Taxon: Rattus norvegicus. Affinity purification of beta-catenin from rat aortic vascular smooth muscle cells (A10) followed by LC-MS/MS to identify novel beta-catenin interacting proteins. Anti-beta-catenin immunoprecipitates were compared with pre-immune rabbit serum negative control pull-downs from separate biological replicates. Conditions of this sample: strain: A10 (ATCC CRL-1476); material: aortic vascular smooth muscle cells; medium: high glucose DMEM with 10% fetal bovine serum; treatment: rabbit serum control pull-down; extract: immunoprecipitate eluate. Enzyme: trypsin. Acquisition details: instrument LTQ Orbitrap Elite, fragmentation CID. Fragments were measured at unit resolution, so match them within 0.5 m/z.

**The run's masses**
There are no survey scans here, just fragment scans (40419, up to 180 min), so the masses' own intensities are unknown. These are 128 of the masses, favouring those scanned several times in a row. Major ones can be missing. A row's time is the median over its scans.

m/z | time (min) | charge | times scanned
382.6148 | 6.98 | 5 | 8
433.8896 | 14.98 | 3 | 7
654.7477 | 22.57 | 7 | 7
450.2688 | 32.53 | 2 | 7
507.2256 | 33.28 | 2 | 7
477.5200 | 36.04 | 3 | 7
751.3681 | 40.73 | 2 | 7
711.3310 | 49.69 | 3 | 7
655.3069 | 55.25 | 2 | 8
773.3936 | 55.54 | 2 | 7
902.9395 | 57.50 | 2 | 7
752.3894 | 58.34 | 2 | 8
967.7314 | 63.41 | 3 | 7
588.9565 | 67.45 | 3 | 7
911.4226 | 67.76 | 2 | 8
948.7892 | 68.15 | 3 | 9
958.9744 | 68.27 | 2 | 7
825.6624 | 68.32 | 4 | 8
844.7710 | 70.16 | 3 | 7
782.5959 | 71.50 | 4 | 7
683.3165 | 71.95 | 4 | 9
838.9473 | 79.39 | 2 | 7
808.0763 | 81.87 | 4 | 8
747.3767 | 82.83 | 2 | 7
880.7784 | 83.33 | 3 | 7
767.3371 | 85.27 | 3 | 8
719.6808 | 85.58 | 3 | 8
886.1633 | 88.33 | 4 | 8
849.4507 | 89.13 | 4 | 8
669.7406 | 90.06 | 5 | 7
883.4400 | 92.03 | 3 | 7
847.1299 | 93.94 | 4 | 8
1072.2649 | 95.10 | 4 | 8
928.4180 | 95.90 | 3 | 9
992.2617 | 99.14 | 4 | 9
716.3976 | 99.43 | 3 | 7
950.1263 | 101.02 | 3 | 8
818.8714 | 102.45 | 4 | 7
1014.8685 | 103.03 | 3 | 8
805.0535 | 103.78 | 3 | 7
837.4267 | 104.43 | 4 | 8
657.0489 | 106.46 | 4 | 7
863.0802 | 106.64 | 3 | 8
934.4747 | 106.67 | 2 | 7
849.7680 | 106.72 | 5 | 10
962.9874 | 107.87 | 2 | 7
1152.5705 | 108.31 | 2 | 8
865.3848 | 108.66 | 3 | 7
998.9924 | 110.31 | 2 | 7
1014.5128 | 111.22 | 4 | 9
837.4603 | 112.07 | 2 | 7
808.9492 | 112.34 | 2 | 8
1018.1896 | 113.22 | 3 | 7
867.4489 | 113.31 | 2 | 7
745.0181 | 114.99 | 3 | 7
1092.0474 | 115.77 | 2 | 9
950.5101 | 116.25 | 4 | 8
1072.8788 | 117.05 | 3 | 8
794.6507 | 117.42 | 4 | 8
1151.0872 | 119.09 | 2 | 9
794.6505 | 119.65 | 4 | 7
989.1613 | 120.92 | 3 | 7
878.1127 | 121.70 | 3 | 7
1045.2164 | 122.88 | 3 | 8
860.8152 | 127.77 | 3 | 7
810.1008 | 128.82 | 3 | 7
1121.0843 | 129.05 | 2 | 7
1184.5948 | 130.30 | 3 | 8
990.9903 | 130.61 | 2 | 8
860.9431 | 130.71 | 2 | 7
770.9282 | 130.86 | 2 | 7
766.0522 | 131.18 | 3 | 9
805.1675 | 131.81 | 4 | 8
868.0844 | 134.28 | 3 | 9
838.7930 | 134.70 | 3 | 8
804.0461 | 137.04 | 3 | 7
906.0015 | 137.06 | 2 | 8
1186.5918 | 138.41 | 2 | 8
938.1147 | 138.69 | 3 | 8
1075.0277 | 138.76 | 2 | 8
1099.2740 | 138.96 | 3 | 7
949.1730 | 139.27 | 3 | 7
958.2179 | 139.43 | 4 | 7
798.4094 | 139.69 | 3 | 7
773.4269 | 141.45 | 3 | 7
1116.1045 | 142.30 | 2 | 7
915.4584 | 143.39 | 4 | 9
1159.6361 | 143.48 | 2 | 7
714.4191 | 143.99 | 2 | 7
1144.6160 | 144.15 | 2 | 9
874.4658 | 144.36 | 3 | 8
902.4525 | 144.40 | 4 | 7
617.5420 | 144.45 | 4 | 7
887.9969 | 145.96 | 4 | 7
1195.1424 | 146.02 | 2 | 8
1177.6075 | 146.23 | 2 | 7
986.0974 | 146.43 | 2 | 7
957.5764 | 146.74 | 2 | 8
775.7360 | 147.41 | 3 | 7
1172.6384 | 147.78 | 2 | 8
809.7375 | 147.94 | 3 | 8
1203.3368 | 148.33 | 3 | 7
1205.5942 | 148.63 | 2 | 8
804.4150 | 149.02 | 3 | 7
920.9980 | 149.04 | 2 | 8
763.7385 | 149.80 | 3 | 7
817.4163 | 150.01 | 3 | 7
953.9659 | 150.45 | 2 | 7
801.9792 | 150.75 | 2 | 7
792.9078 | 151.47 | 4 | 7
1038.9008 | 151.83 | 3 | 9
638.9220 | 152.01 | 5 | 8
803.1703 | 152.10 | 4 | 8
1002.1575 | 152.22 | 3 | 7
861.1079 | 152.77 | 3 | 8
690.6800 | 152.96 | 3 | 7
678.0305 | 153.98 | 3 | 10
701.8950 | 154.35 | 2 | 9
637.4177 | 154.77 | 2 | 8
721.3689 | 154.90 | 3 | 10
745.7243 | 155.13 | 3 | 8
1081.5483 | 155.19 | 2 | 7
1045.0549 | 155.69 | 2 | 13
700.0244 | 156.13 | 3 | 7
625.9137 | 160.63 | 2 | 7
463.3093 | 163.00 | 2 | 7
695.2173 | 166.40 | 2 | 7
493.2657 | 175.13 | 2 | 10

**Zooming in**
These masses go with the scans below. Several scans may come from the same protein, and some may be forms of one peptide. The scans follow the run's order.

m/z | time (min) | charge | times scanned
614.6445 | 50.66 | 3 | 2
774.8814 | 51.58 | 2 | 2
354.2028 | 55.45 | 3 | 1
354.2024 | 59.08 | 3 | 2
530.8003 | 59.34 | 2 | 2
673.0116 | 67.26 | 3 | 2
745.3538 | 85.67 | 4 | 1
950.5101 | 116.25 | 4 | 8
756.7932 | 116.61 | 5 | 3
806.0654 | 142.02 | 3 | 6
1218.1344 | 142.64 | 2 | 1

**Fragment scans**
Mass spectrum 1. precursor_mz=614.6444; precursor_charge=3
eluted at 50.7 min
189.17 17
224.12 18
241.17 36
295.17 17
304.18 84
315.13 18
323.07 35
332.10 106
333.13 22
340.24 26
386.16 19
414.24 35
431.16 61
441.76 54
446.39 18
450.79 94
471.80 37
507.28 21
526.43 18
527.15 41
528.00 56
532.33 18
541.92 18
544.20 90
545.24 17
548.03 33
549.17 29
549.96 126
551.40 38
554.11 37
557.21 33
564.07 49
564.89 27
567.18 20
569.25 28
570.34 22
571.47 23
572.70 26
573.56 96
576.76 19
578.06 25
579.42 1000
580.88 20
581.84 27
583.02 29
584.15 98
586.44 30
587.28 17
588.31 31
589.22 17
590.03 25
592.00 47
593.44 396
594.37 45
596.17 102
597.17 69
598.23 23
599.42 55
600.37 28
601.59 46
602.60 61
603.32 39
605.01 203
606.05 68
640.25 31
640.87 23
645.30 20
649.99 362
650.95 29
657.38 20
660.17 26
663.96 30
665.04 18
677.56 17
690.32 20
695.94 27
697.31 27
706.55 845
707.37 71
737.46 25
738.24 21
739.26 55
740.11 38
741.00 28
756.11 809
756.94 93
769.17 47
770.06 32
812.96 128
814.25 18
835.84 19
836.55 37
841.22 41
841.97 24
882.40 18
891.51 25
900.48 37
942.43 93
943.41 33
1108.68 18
Assignments: {"y2": 304.18, "y5": 603.32, "y8": 942.43, "y8^2": 471.80, "y9^2": 549.96, "y10^2": 593.44, "y11^2": 649.99, "y12^2": 706.55, "y13^2": 756.11, "b2": 332.10, "b3": 431.16, "b4": 544.20, "b5": 657.38, "b7": 900.48, "b7^2": 450.79, "b11^2": 663.96, "b4 M+1": 545.24, "y8 M+1": 943.41}
Putative IDs:
#1 [Carbamidomethyl]-NC[Carbamidomethyl]VLLSRPEISPDER (80%)
Source protein: SEC24 homolog D, COPII coat complex component (ENSRNOG00000070921, A0A8I6AII2), if the peptide is right

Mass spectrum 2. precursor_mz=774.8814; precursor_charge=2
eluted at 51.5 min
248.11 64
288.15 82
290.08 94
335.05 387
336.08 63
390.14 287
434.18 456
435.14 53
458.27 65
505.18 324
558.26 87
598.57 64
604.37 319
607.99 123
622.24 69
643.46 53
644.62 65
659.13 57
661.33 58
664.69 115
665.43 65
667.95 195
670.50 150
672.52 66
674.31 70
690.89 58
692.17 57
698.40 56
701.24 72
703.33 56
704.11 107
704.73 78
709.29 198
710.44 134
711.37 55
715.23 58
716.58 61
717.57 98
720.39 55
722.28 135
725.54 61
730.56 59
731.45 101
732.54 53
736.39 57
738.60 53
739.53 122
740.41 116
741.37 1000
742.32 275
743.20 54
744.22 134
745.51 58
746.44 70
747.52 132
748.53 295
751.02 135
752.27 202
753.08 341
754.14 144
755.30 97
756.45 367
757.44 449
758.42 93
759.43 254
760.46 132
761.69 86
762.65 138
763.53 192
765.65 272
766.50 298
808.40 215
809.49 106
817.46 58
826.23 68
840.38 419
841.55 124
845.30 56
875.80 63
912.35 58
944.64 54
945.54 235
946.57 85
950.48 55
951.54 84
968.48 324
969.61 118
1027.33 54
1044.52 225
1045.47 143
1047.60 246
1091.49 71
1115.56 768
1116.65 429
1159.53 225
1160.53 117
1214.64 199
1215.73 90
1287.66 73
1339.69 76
Assignments: {"y3": 390.14, "y4": 505.18, "y5": 604.37, "y6": 741.37, "y7": 840.38, "y8": 968.48, "y9": 1115.56, "y9^2": 558.26, "y10": 1214.64, "y10^2": 607.99, "b2": 335.05, "b3": 434.18, "b5": 709.29, "b6": 808.40, "b7": 945.54, "b8": 1044.52, "b9": 1159.53, "y8-18": 950.48, "b3 M+1": 435.14, "y6 M+1": 742.32, "b6 M+1": 809.49, "y7 M+1": 841.55, "b7 M+1": 946.57, "y8 M+1": 969.61, "b8 M+1": 1045.47, "y9 M+1": 1116.65, "b9 M+1": 1160.53, "y10 M+1": 1215.73}
Putative IDs:
#1 [Carbamidomethyl]-YNVFQVHVDSQR (85%)
Source protein: SEC24 homolog D, COPII coat complex component (ENSRNOG00000070921, A0A8I6AII2)

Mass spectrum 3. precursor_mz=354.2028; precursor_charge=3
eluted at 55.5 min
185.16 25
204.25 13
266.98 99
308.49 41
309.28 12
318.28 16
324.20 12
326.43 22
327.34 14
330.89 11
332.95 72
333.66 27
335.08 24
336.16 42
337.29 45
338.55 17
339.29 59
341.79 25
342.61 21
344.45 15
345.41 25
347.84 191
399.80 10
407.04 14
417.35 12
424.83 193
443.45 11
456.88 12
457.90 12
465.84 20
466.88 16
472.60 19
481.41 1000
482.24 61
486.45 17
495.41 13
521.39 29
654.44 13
Assignments: {"y6^2": 424.83, "y7^2": 481.41, "a2": 185.16}
Putative IDs:
#1 VLH[Carbamidomethyl]FFNVK (85%)
Source protein: SEC24 homolog D, COPII coat complex component (ENSRNOG00000070921, A0A8I6AII2)

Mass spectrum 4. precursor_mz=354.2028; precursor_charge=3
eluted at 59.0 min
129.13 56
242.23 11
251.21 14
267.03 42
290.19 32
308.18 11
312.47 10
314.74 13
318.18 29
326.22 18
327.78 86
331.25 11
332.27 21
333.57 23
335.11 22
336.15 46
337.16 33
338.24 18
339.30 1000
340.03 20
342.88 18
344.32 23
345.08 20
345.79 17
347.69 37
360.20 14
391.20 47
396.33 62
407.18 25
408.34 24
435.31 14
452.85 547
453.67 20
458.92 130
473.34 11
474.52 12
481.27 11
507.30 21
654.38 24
Assignments: {"y4": 507.30, "y5": 654.38, "y5^2": 327.78, "y6^2": 396.33, "y7^2": 452.85, "b3": 407.18}
Putative IDs:
#1 [Carbamidomethyl]-VLHFFNVK (70%)
Source protein: SEC24 homolog D, COPII coat complex component (ENSRNOG00000070921, A0A8I6AII2), if the peptide is right

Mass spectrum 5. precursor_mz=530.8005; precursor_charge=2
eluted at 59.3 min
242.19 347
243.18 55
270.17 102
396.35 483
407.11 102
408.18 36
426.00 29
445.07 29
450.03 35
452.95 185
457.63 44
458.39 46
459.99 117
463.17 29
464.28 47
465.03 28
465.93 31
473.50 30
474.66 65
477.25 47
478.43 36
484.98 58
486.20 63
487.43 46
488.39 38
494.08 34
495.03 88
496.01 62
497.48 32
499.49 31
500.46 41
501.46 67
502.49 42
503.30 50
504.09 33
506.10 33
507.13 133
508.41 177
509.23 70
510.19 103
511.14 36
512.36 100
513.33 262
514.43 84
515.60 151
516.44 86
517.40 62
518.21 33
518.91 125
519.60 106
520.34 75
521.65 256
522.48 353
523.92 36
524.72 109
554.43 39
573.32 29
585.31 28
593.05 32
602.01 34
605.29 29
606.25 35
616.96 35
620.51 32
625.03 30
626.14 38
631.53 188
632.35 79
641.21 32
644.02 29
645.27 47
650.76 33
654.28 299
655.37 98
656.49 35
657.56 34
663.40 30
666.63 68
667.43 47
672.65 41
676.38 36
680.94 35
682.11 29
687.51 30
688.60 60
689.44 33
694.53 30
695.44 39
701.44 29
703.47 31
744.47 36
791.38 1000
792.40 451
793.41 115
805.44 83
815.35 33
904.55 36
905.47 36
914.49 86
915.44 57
Assignments: {"y4": 507.13, "y5": 654.28, "y6": 791.38, "y6^2": 396.35, "y7": 904.55, "y7^2": 452.95, "b2": 270.17, "b3": 407.11, "b6": 815.35, "b7": 914.49, "a2": 242.19, "precursor-18^2": 521.65, "b3 M+1": 408.18, "y5 M+1": 655.37, "y6 M+1": 792.40, "b7 M+1": 915.44}
Putative IDs:
#1 [Carbamidomethyl]-VLHFFNVK (75%)
Source protein: SEC24 homolog D, COPII coat complex component (ENSRNOG00000070921, A0A8I6AII2), if the peptide is right

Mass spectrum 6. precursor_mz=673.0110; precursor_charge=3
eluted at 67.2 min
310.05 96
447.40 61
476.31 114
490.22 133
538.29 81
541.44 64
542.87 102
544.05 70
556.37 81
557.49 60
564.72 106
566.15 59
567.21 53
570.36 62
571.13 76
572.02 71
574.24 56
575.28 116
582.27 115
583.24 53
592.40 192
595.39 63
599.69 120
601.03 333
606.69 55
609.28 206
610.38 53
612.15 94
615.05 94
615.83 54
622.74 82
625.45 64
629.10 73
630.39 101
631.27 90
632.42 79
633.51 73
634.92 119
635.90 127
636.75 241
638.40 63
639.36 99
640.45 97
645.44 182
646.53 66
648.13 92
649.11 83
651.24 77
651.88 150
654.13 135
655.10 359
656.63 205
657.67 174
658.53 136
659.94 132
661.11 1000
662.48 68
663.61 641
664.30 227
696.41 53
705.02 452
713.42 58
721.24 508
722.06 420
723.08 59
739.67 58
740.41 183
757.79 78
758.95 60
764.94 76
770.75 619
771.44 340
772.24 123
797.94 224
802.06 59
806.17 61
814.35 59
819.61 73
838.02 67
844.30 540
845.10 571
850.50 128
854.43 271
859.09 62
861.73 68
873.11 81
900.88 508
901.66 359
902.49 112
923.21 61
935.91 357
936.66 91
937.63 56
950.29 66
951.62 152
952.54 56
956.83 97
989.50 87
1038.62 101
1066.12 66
Assignments: {"y2": 310.05, "y4": 538.29, "y5": 609.28, "y7": 850.50, "y8": 951.62, "y8^2": 476.31, "y9": 1038.62, "y10^2": 599.69, "y11^2": 656.63, "y12^2": 713.42, "b8^2": 490.22, "b12^2": 705.02, "b14^2": 797.94, "b15^2": 854.43, "b16^2": 935.91, "b5-18": 574.24, "b5-17 or b10-18^2": 575.28, "y5 M+1": 610.38, "y8 M+1": 952.54}
Putative IDs:
#1 [Carbamidomethyl]-IHNVALNC[Carbamidomethyl]STQLADLYK (40%)
#2 IH[Carbamidomethyl]NVALNC[Carbamidomethyl]STQLADLYK (15%)
Source protein: SEC24 homolog D, COPII coat complex component (ENSRNOG00000070921, A0A8I6AII2), if the peptide is right

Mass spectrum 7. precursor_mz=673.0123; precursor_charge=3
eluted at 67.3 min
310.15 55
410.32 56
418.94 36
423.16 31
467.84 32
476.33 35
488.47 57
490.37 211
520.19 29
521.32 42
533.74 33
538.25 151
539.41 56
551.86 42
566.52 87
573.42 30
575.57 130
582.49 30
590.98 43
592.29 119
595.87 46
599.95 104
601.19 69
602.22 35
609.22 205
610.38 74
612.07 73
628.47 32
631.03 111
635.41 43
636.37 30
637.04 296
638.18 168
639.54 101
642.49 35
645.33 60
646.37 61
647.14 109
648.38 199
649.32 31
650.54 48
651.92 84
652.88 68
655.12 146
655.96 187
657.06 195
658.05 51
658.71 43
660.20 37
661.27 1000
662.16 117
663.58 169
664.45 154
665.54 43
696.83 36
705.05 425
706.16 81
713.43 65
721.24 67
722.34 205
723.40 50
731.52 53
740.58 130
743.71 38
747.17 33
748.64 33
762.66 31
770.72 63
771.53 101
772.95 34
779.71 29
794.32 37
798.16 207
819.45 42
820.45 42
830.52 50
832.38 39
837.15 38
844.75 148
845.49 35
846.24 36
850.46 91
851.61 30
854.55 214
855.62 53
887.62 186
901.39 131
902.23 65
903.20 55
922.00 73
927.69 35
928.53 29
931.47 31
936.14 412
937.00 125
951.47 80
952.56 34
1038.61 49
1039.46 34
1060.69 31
Assignments: {"y2": 310.15, "y3": 423.16, "y4": 538.25, "y5": 609.22, "y6": 722.34, "y7": 850.46, "y8": 951.47, "y10^2": 599.95, "y11^2": 657.06, "b4": 521.32, "b5": 592.29, "b7": 819.45, "b8^2": 490.37, "b9^2": 533.74, "b11^2": 648.38, "b12^2": 705.05, "b13^2": 740.58, "b15^2": 854.55, "b16^2": 936.14, "y7-18": 832.38, "b14^2 or y14^2": 798.16, "y4 M+1": 539.41, "y5 M+1": 610.38, "y6 M+1": 723.40, "y7 M+1": 851.61, "y8 M+1": 952.56}
Putative IDs:
#1 [Carbamidomethyl]-IHNVALNC[Carbamidomethyl]STQLADLYK (45%)
#2 IH[Carbamidomethyl]NVALNC[Carbamidomethyl]STQLADLYK (25%)
Source protein: SEC24 homolog D, COPII coat complex component (ENSRNOG00000070921, A0A8I6AII2), if the peptide is right

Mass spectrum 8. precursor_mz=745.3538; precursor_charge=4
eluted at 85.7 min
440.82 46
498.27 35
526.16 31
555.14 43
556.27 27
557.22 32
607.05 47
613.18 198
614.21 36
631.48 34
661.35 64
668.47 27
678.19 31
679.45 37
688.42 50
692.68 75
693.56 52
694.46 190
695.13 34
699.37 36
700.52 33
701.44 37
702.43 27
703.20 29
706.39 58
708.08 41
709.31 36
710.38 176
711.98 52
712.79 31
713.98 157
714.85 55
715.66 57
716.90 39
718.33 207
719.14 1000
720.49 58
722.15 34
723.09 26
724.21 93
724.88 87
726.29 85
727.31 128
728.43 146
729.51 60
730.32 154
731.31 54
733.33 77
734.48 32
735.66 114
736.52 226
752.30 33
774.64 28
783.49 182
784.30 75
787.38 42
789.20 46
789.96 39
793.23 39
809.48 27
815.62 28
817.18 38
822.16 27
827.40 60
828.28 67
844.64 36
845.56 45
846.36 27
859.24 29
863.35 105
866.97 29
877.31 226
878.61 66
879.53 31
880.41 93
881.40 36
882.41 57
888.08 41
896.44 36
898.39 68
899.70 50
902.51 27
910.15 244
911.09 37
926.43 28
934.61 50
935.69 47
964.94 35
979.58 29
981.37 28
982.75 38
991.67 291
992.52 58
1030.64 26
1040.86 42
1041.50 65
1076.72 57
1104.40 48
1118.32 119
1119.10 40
Assignments: {"y3": 498.27, "y4": 613.18, "y5": 726.29, "y6": 827.40, "y7": 898.39, "b15^2": 910.15, "b16^2": 991.67, "b17^3": 694.46, "b18^3": 718.33, "y7-18": 880.41, "y4 M+1": 614.21, "y7-18 M+1": 881.40}
Putative IDs:
#1 [Carbamidomethyl]-LDHYEKPELSLGSYEYVATLDYC[Carbamidomethyl]R (35%)
#2 LDH[Carbamidomethyl]YEKPELSLGSYEYVATLDYC[Carbamidomethyl]R (15%)
#3 LD[Carbamidomethyl]HYEKPELSLGSYEYVATLDYC[Carbamidomethyl]R (5%)
#4 LDHYE[Carbamidomethyl]KPELSLGSYEYVATLDYC[Carbamidomethyl]R (5%)
Source protein: SEC24 homolog D, COPII coat complex component (ENSRNOG00000070921, A0A8I6AII2), if the peptide is right

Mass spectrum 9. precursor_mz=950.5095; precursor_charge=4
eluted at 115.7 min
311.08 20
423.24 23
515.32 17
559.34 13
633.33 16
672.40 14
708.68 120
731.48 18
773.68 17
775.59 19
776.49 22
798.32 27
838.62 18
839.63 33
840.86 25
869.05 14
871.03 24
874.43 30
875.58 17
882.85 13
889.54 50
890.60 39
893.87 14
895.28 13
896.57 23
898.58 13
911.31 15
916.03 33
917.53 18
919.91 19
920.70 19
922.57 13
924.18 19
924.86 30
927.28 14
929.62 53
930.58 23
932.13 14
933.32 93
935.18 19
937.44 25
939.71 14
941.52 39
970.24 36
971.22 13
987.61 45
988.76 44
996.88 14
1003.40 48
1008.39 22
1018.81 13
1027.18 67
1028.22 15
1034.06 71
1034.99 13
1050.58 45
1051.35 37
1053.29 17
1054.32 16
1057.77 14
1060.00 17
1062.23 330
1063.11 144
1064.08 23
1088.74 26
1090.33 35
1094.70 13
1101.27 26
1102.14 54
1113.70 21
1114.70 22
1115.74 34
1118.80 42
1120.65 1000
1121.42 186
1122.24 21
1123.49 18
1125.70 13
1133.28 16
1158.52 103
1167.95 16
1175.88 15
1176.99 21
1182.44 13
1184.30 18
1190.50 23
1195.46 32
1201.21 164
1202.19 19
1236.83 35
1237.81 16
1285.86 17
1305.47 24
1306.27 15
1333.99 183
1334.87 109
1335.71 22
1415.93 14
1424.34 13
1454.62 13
Assignments: {"y19^2": 1062.23, "y19^3": 708.68, "y24^2": 1333.99, "y31^3": 1120.65, "b23^2": 1236.83, "b4-18": 423.24, "b8-17": 776.49, "b9-18": 874.43, "b10-18": 987.61, "b11-18": 1115.74, "b9-18 M+1": 875.58}
Putative IDs:
#1 QAQIPLAAVIKPFADIPSNE[Carbamidomethyl]TPLYLVNHGESGPVR (10%)
#2 QAQIPLAAVIKPFADIPSNETPLYLVNH[Carbamidomethyl]GESGPVR (10%)
#3 QAQIPLAAVIKPFAD[Carbamidomethyl]IPSNETPLYLVNHGESGPVR (5%)
Source protein: SEC24 homolog D, COPII coat complex component (ENSRNOG00000070921, A0A8I6AII2), if the peptide is right

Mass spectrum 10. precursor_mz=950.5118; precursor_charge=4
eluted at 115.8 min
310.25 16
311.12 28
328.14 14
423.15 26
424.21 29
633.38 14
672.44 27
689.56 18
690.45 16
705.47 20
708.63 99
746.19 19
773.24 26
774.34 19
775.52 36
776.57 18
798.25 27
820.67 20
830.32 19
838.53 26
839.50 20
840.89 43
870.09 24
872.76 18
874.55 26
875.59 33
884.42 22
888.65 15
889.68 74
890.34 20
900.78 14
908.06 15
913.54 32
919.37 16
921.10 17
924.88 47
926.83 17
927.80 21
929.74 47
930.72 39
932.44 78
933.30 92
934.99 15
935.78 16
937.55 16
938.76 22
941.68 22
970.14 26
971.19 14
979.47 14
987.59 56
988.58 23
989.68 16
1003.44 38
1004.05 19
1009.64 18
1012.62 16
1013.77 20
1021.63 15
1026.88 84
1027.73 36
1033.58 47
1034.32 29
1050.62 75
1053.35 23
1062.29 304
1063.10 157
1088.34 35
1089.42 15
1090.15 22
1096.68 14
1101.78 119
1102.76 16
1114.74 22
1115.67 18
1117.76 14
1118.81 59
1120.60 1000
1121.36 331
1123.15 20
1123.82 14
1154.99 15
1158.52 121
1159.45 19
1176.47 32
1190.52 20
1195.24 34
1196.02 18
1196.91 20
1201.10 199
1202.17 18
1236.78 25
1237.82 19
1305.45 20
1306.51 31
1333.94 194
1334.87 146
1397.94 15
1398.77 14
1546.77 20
Assignments: {"y8": 838.53, "y16^2": 884.42, "y17^2": 941.68, "y20^2": 1090.15, "y24^2": 1333.94, "y28^3": 1026.88, "y31^3": 1120.60, "y33^3": 1201.10, "b23^2": 1236.78, "y17-17^2": 933.30, "b3-17": 311.12, "b4-18": 423.15, "b4-17": 424.21, "b7-17": 705.47, "b8-18": 775.52, "b9-18": 874.55, "b10-18": 987.59, "b8-18 M+1": 776.57}
Putative IDs:
#1 QAQIPLAAVIKPFAD[Carbamidomethyl]IPSNETPLYLVNHGESGPVR (20%)
#2 QAQIPLAAVIKPFADIPSNETPLYLVNH[Carbamidomethyl]GESGPVR (15%)
#3 QAQIPLAAVIKPFADIPSNE[Carbamidomethyl]TPLYLVNHGESGPVR (10%)
#4 QAQIPLAAVIKPFADIPSNETPLYLVNHGE[Carbamidomethyl]SGPVR (5%)
Source protein: SEC24 homolog D, COPII coat complex component (ENSRNOG00000070921, A0A8I6AII2), if the peptide is right

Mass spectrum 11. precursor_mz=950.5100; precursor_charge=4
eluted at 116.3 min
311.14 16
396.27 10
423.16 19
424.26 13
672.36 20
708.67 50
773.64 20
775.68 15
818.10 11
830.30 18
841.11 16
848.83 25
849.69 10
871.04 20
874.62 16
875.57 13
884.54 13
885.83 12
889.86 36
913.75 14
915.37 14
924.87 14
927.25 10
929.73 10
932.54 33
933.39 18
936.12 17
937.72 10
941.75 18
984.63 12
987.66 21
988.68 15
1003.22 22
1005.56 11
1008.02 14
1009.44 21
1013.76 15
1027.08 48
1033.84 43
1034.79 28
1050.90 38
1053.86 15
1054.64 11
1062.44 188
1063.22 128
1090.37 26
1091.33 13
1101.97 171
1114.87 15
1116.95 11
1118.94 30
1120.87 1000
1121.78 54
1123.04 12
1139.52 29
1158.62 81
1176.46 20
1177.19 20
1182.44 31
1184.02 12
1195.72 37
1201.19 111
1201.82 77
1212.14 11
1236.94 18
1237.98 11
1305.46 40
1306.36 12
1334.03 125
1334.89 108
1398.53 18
Assignments: no ion series assigned
Putative IDs: unassigned

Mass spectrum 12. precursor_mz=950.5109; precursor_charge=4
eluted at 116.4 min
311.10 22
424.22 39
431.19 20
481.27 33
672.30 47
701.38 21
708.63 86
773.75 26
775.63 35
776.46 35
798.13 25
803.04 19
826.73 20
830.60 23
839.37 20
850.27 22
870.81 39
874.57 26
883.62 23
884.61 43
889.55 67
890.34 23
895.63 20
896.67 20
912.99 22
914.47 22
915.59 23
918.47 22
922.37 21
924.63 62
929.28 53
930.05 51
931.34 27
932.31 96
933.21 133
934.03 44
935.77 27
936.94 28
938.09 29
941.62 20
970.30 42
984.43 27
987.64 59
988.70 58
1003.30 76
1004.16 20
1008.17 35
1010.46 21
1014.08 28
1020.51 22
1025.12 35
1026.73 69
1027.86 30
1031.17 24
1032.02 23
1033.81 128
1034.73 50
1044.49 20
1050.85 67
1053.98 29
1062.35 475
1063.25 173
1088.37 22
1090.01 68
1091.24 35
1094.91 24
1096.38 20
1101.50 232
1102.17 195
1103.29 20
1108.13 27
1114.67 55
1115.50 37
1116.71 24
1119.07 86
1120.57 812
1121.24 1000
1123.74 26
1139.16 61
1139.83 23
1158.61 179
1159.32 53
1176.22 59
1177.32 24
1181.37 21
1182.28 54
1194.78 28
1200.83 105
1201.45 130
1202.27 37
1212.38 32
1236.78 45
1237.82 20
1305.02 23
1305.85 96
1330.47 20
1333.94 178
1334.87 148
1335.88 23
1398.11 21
Assignments: {"y7": 701.38, "y19^2": 1062.35, "y19^3": 708.63, "y24^2": 1333.94, "y25^3": 932.31, "y31^3": 1120.57, "y33^3": 1200.83, "b28^3": 1033.81, "b10-18": 987.64}
Putative IDs:
#1 QAQIPLAAVIKPFADIPSNETPLYLVNH[Carbamidomethyl]GESGPVR (20%)
#2 QAQIPLAAVIKPFADIPSNETPLYLVNHGE[Carbamidomethyl]SGPVR (5%)
#3 QAQIPLAAVIKPFAD[Carbamidomethyl]IPSNETPLYLVNHGESGPVR (5%)
Source protein: SEC24 homolog D, COPII coat complex component (ENSRNOG00000070921, A0A8I6AII2), if the peptide is right

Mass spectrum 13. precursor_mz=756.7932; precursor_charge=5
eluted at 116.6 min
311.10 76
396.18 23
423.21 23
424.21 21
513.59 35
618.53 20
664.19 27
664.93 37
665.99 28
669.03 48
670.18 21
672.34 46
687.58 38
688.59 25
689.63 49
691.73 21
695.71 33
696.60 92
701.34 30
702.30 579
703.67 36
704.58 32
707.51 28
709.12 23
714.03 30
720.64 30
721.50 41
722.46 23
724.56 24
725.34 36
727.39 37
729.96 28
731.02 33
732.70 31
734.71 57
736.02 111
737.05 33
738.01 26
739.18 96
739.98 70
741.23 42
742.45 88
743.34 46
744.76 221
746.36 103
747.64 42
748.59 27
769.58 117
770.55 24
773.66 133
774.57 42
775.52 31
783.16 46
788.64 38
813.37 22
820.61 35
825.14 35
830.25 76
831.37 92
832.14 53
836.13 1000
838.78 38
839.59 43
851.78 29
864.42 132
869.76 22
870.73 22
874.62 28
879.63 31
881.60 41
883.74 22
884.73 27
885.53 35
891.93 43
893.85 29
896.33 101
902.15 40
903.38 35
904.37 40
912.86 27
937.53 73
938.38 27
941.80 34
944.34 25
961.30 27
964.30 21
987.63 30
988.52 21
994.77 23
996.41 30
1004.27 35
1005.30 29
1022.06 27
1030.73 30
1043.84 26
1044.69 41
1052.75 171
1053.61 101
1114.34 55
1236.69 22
Assignments: {"y7": 701.34, "y14^2": 769.58, "y19^2": 1052.75, "y19^3": 702.30, "b15-18^2": 773.66, "a9": 864.42}
Putative IDs:
#1 QAQIPLAAVIKPFADIPSNETPLYLVNHGESGPVR, carrying a calcium ion in place of two protons (+37.947 Da) at an undetermined site (40%)
Source protein: SEC24 homolog D, COPII coat complex component (ENSRNOG00000070921, A0A8I6AII2), if the peptide is right

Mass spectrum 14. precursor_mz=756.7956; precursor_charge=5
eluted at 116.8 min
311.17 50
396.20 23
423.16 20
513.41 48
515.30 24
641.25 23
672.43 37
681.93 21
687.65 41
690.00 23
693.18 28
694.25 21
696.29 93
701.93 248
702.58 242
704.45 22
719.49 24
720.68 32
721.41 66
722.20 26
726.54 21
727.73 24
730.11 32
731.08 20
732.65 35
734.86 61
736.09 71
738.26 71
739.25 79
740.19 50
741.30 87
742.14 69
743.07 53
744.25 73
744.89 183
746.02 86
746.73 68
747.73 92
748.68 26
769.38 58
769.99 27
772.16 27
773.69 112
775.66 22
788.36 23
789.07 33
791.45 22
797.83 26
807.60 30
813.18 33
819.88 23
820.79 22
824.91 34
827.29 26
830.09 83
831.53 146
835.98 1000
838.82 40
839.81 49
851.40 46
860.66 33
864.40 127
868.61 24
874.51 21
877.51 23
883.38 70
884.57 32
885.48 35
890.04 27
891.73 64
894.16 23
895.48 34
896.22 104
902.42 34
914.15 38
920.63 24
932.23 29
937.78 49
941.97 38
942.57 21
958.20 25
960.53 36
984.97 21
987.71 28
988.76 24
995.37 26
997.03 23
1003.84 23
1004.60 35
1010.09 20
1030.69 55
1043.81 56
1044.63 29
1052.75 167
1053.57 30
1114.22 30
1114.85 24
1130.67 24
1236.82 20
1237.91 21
Assignments: no ion series assigned
Putative IDs: no peptide assigned

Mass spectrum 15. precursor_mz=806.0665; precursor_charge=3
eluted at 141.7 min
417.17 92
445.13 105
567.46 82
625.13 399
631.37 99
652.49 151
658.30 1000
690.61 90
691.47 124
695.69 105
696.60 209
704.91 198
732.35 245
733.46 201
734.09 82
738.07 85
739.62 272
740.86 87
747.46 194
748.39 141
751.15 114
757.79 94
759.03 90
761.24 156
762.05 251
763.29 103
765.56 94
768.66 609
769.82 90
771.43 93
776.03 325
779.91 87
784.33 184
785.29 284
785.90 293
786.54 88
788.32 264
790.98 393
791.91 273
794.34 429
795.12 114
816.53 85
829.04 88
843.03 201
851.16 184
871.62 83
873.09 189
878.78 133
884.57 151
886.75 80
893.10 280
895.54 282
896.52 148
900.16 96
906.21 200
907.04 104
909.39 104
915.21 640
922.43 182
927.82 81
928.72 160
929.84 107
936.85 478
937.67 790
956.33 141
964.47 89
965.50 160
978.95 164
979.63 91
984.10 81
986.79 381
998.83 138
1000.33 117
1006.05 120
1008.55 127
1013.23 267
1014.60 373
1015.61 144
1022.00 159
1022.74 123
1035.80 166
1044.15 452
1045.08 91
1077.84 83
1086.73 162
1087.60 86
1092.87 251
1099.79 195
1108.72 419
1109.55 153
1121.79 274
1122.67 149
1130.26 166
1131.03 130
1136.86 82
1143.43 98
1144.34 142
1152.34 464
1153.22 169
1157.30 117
Assignments: no ion series assigned
Putative IDs: no peptide assigned

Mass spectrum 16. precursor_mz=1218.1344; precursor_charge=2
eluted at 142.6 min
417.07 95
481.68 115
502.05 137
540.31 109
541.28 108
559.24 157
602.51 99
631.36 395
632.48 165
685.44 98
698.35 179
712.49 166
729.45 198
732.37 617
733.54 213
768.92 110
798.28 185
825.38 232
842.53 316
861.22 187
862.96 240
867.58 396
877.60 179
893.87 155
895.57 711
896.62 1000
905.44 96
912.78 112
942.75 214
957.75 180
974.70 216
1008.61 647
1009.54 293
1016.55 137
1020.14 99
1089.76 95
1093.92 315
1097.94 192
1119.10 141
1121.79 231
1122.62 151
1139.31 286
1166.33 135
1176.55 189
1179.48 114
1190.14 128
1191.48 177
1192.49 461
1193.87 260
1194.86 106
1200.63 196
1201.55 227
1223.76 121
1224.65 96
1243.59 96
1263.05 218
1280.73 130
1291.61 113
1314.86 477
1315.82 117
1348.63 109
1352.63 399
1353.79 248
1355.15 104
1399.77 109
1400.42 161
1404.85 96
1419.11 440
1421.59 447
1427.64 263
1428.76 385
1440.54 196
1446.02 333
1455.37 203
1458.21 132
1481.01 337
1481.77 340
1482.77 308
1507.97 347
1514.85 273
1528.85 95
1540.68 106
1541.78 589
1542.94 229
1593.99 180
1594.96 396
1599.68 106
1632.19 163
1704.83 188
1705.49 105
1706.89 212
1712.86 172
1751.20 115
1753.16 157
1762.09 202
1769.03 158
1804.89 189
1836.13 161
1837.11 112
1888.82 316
Assignments: {"y4": 417.07, "y6": 631.36, "y7": 732.37, "y8": 895.57, "y9": 1008.61, "y10": 1121.79, "y11": 1192.49, "y12": 1352.63, "y13": 1481.01, "y14": 1593.99, "y15": 1706.89, "y20^2": 1089.76, "b7": 729.45, "b8": 842.53, "b11": 1243.59, "b12": 1314.86, "b13": 1427.64, "b14": 1540.68, "b16": 1804.89, "y8-18": 877.60, "y6 M+1": 632.48, "y7 M+1": 733.54, "y9 M+1": 1009.54, "y10 M+1": 1122.62, "b12 M+1": 1315.82, "y12 M+1": 1353.79}
Putative IDs:
#1 [Carbamidomethyl]-LSEDVGALIQC[Carbamidomethyl]ALLYTTIGGQR (75%)
Source protein: SEC24 homolog D, COPII coat complex component (ENSRNOG00000070921, A0A8I6AII2), if the peptide is right

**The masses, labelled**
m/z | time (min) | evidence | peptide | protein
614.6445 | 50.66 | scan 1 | [Carbamidomethyl]-NC[Carbamidomethyl]VLLSRPEISPDER (uncertain) | SEC24 homolog D, COPII coat complex component (A0A8I6AII2), if the peptide is right
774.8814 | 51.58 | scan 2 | [Carbamidomethyl]-YNVFQVHVDSQR | SEC24 homolog D, COPII coat complex component (A0A8I6AII2)
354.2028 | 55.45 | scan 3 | VLH[Carbamidomethyl]FFNVK | SEC24 homolog D, COPII coat complex component (A0A8I6AII2)
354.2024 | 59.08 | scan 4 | [Carbamidomethyl]-VLHFFNVK (uncertain) | SEC24 homolog D, COPII coat complex component (A0A8I6AII2), if the peptide is right
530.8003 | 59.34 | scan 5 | [Carbamidomethyl]-VLHFFNVK (uncertain) | SEC24 homolog D, COPII coat complex component (A0A8I6AII2), if the peptide is right
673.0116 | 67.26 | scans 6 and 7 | [Carbamidomethyl]-IHNVALNC[Carbamidomethyl]STQLADLYK (only a guess) | SEC24 homolog D, COPII coat complex component (A0A8I6AII2), if the peptide is right
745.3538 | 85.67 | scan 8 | [Carbamidomethyl]-LDHYEKPELSLGSYEYVATLDYC[Carbamidomethyl]R (only a guess) | SEC24 homolog D, COPII coat complex component (A0A8I6AII2), if the peptide is right
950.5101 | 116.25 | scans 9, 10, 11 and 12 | QAQIPLAAVIKPFADIPSNETPLYLVNH[Carbamidomethyl]GESGPVR (only a guess) | SEC24 homolog D, COPII coat complex component (A0A8I6AII2), if the peptide is right
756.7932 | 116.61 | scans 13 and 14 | QAQIPLAAVIKPFADIPSNETPLYLVNHGESGPVR + a calcium ion in place of two protons (+37.947 Da) (site open) (only a guess) | SEC24 homolog D, COPII coat complex component (A0A8I6AII2), if the peptide is right
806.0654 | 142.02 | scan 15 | unknown | -
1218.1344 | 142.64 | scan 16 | [Carbamidomethyl]-LSEDVGALIQC[Carbamidomethyl]ALLYTTIGGQR (uncertain) | SEC24 homolog D, COPII coat complex component (A0A8I6AII2), if the peptide is right

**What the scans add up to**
- Scans 2 and 3: 2 peptides of SEC24 homolog D, COPII coat complex component (ENSRNOG00000070921, A0A8I6AII2). These scans cover residues 513-520 and 681-692 of its 1052 residues. Scans 1, 4, 5, 6, 7, 8, 9, 10, 12, 13 and 16 may belong here too.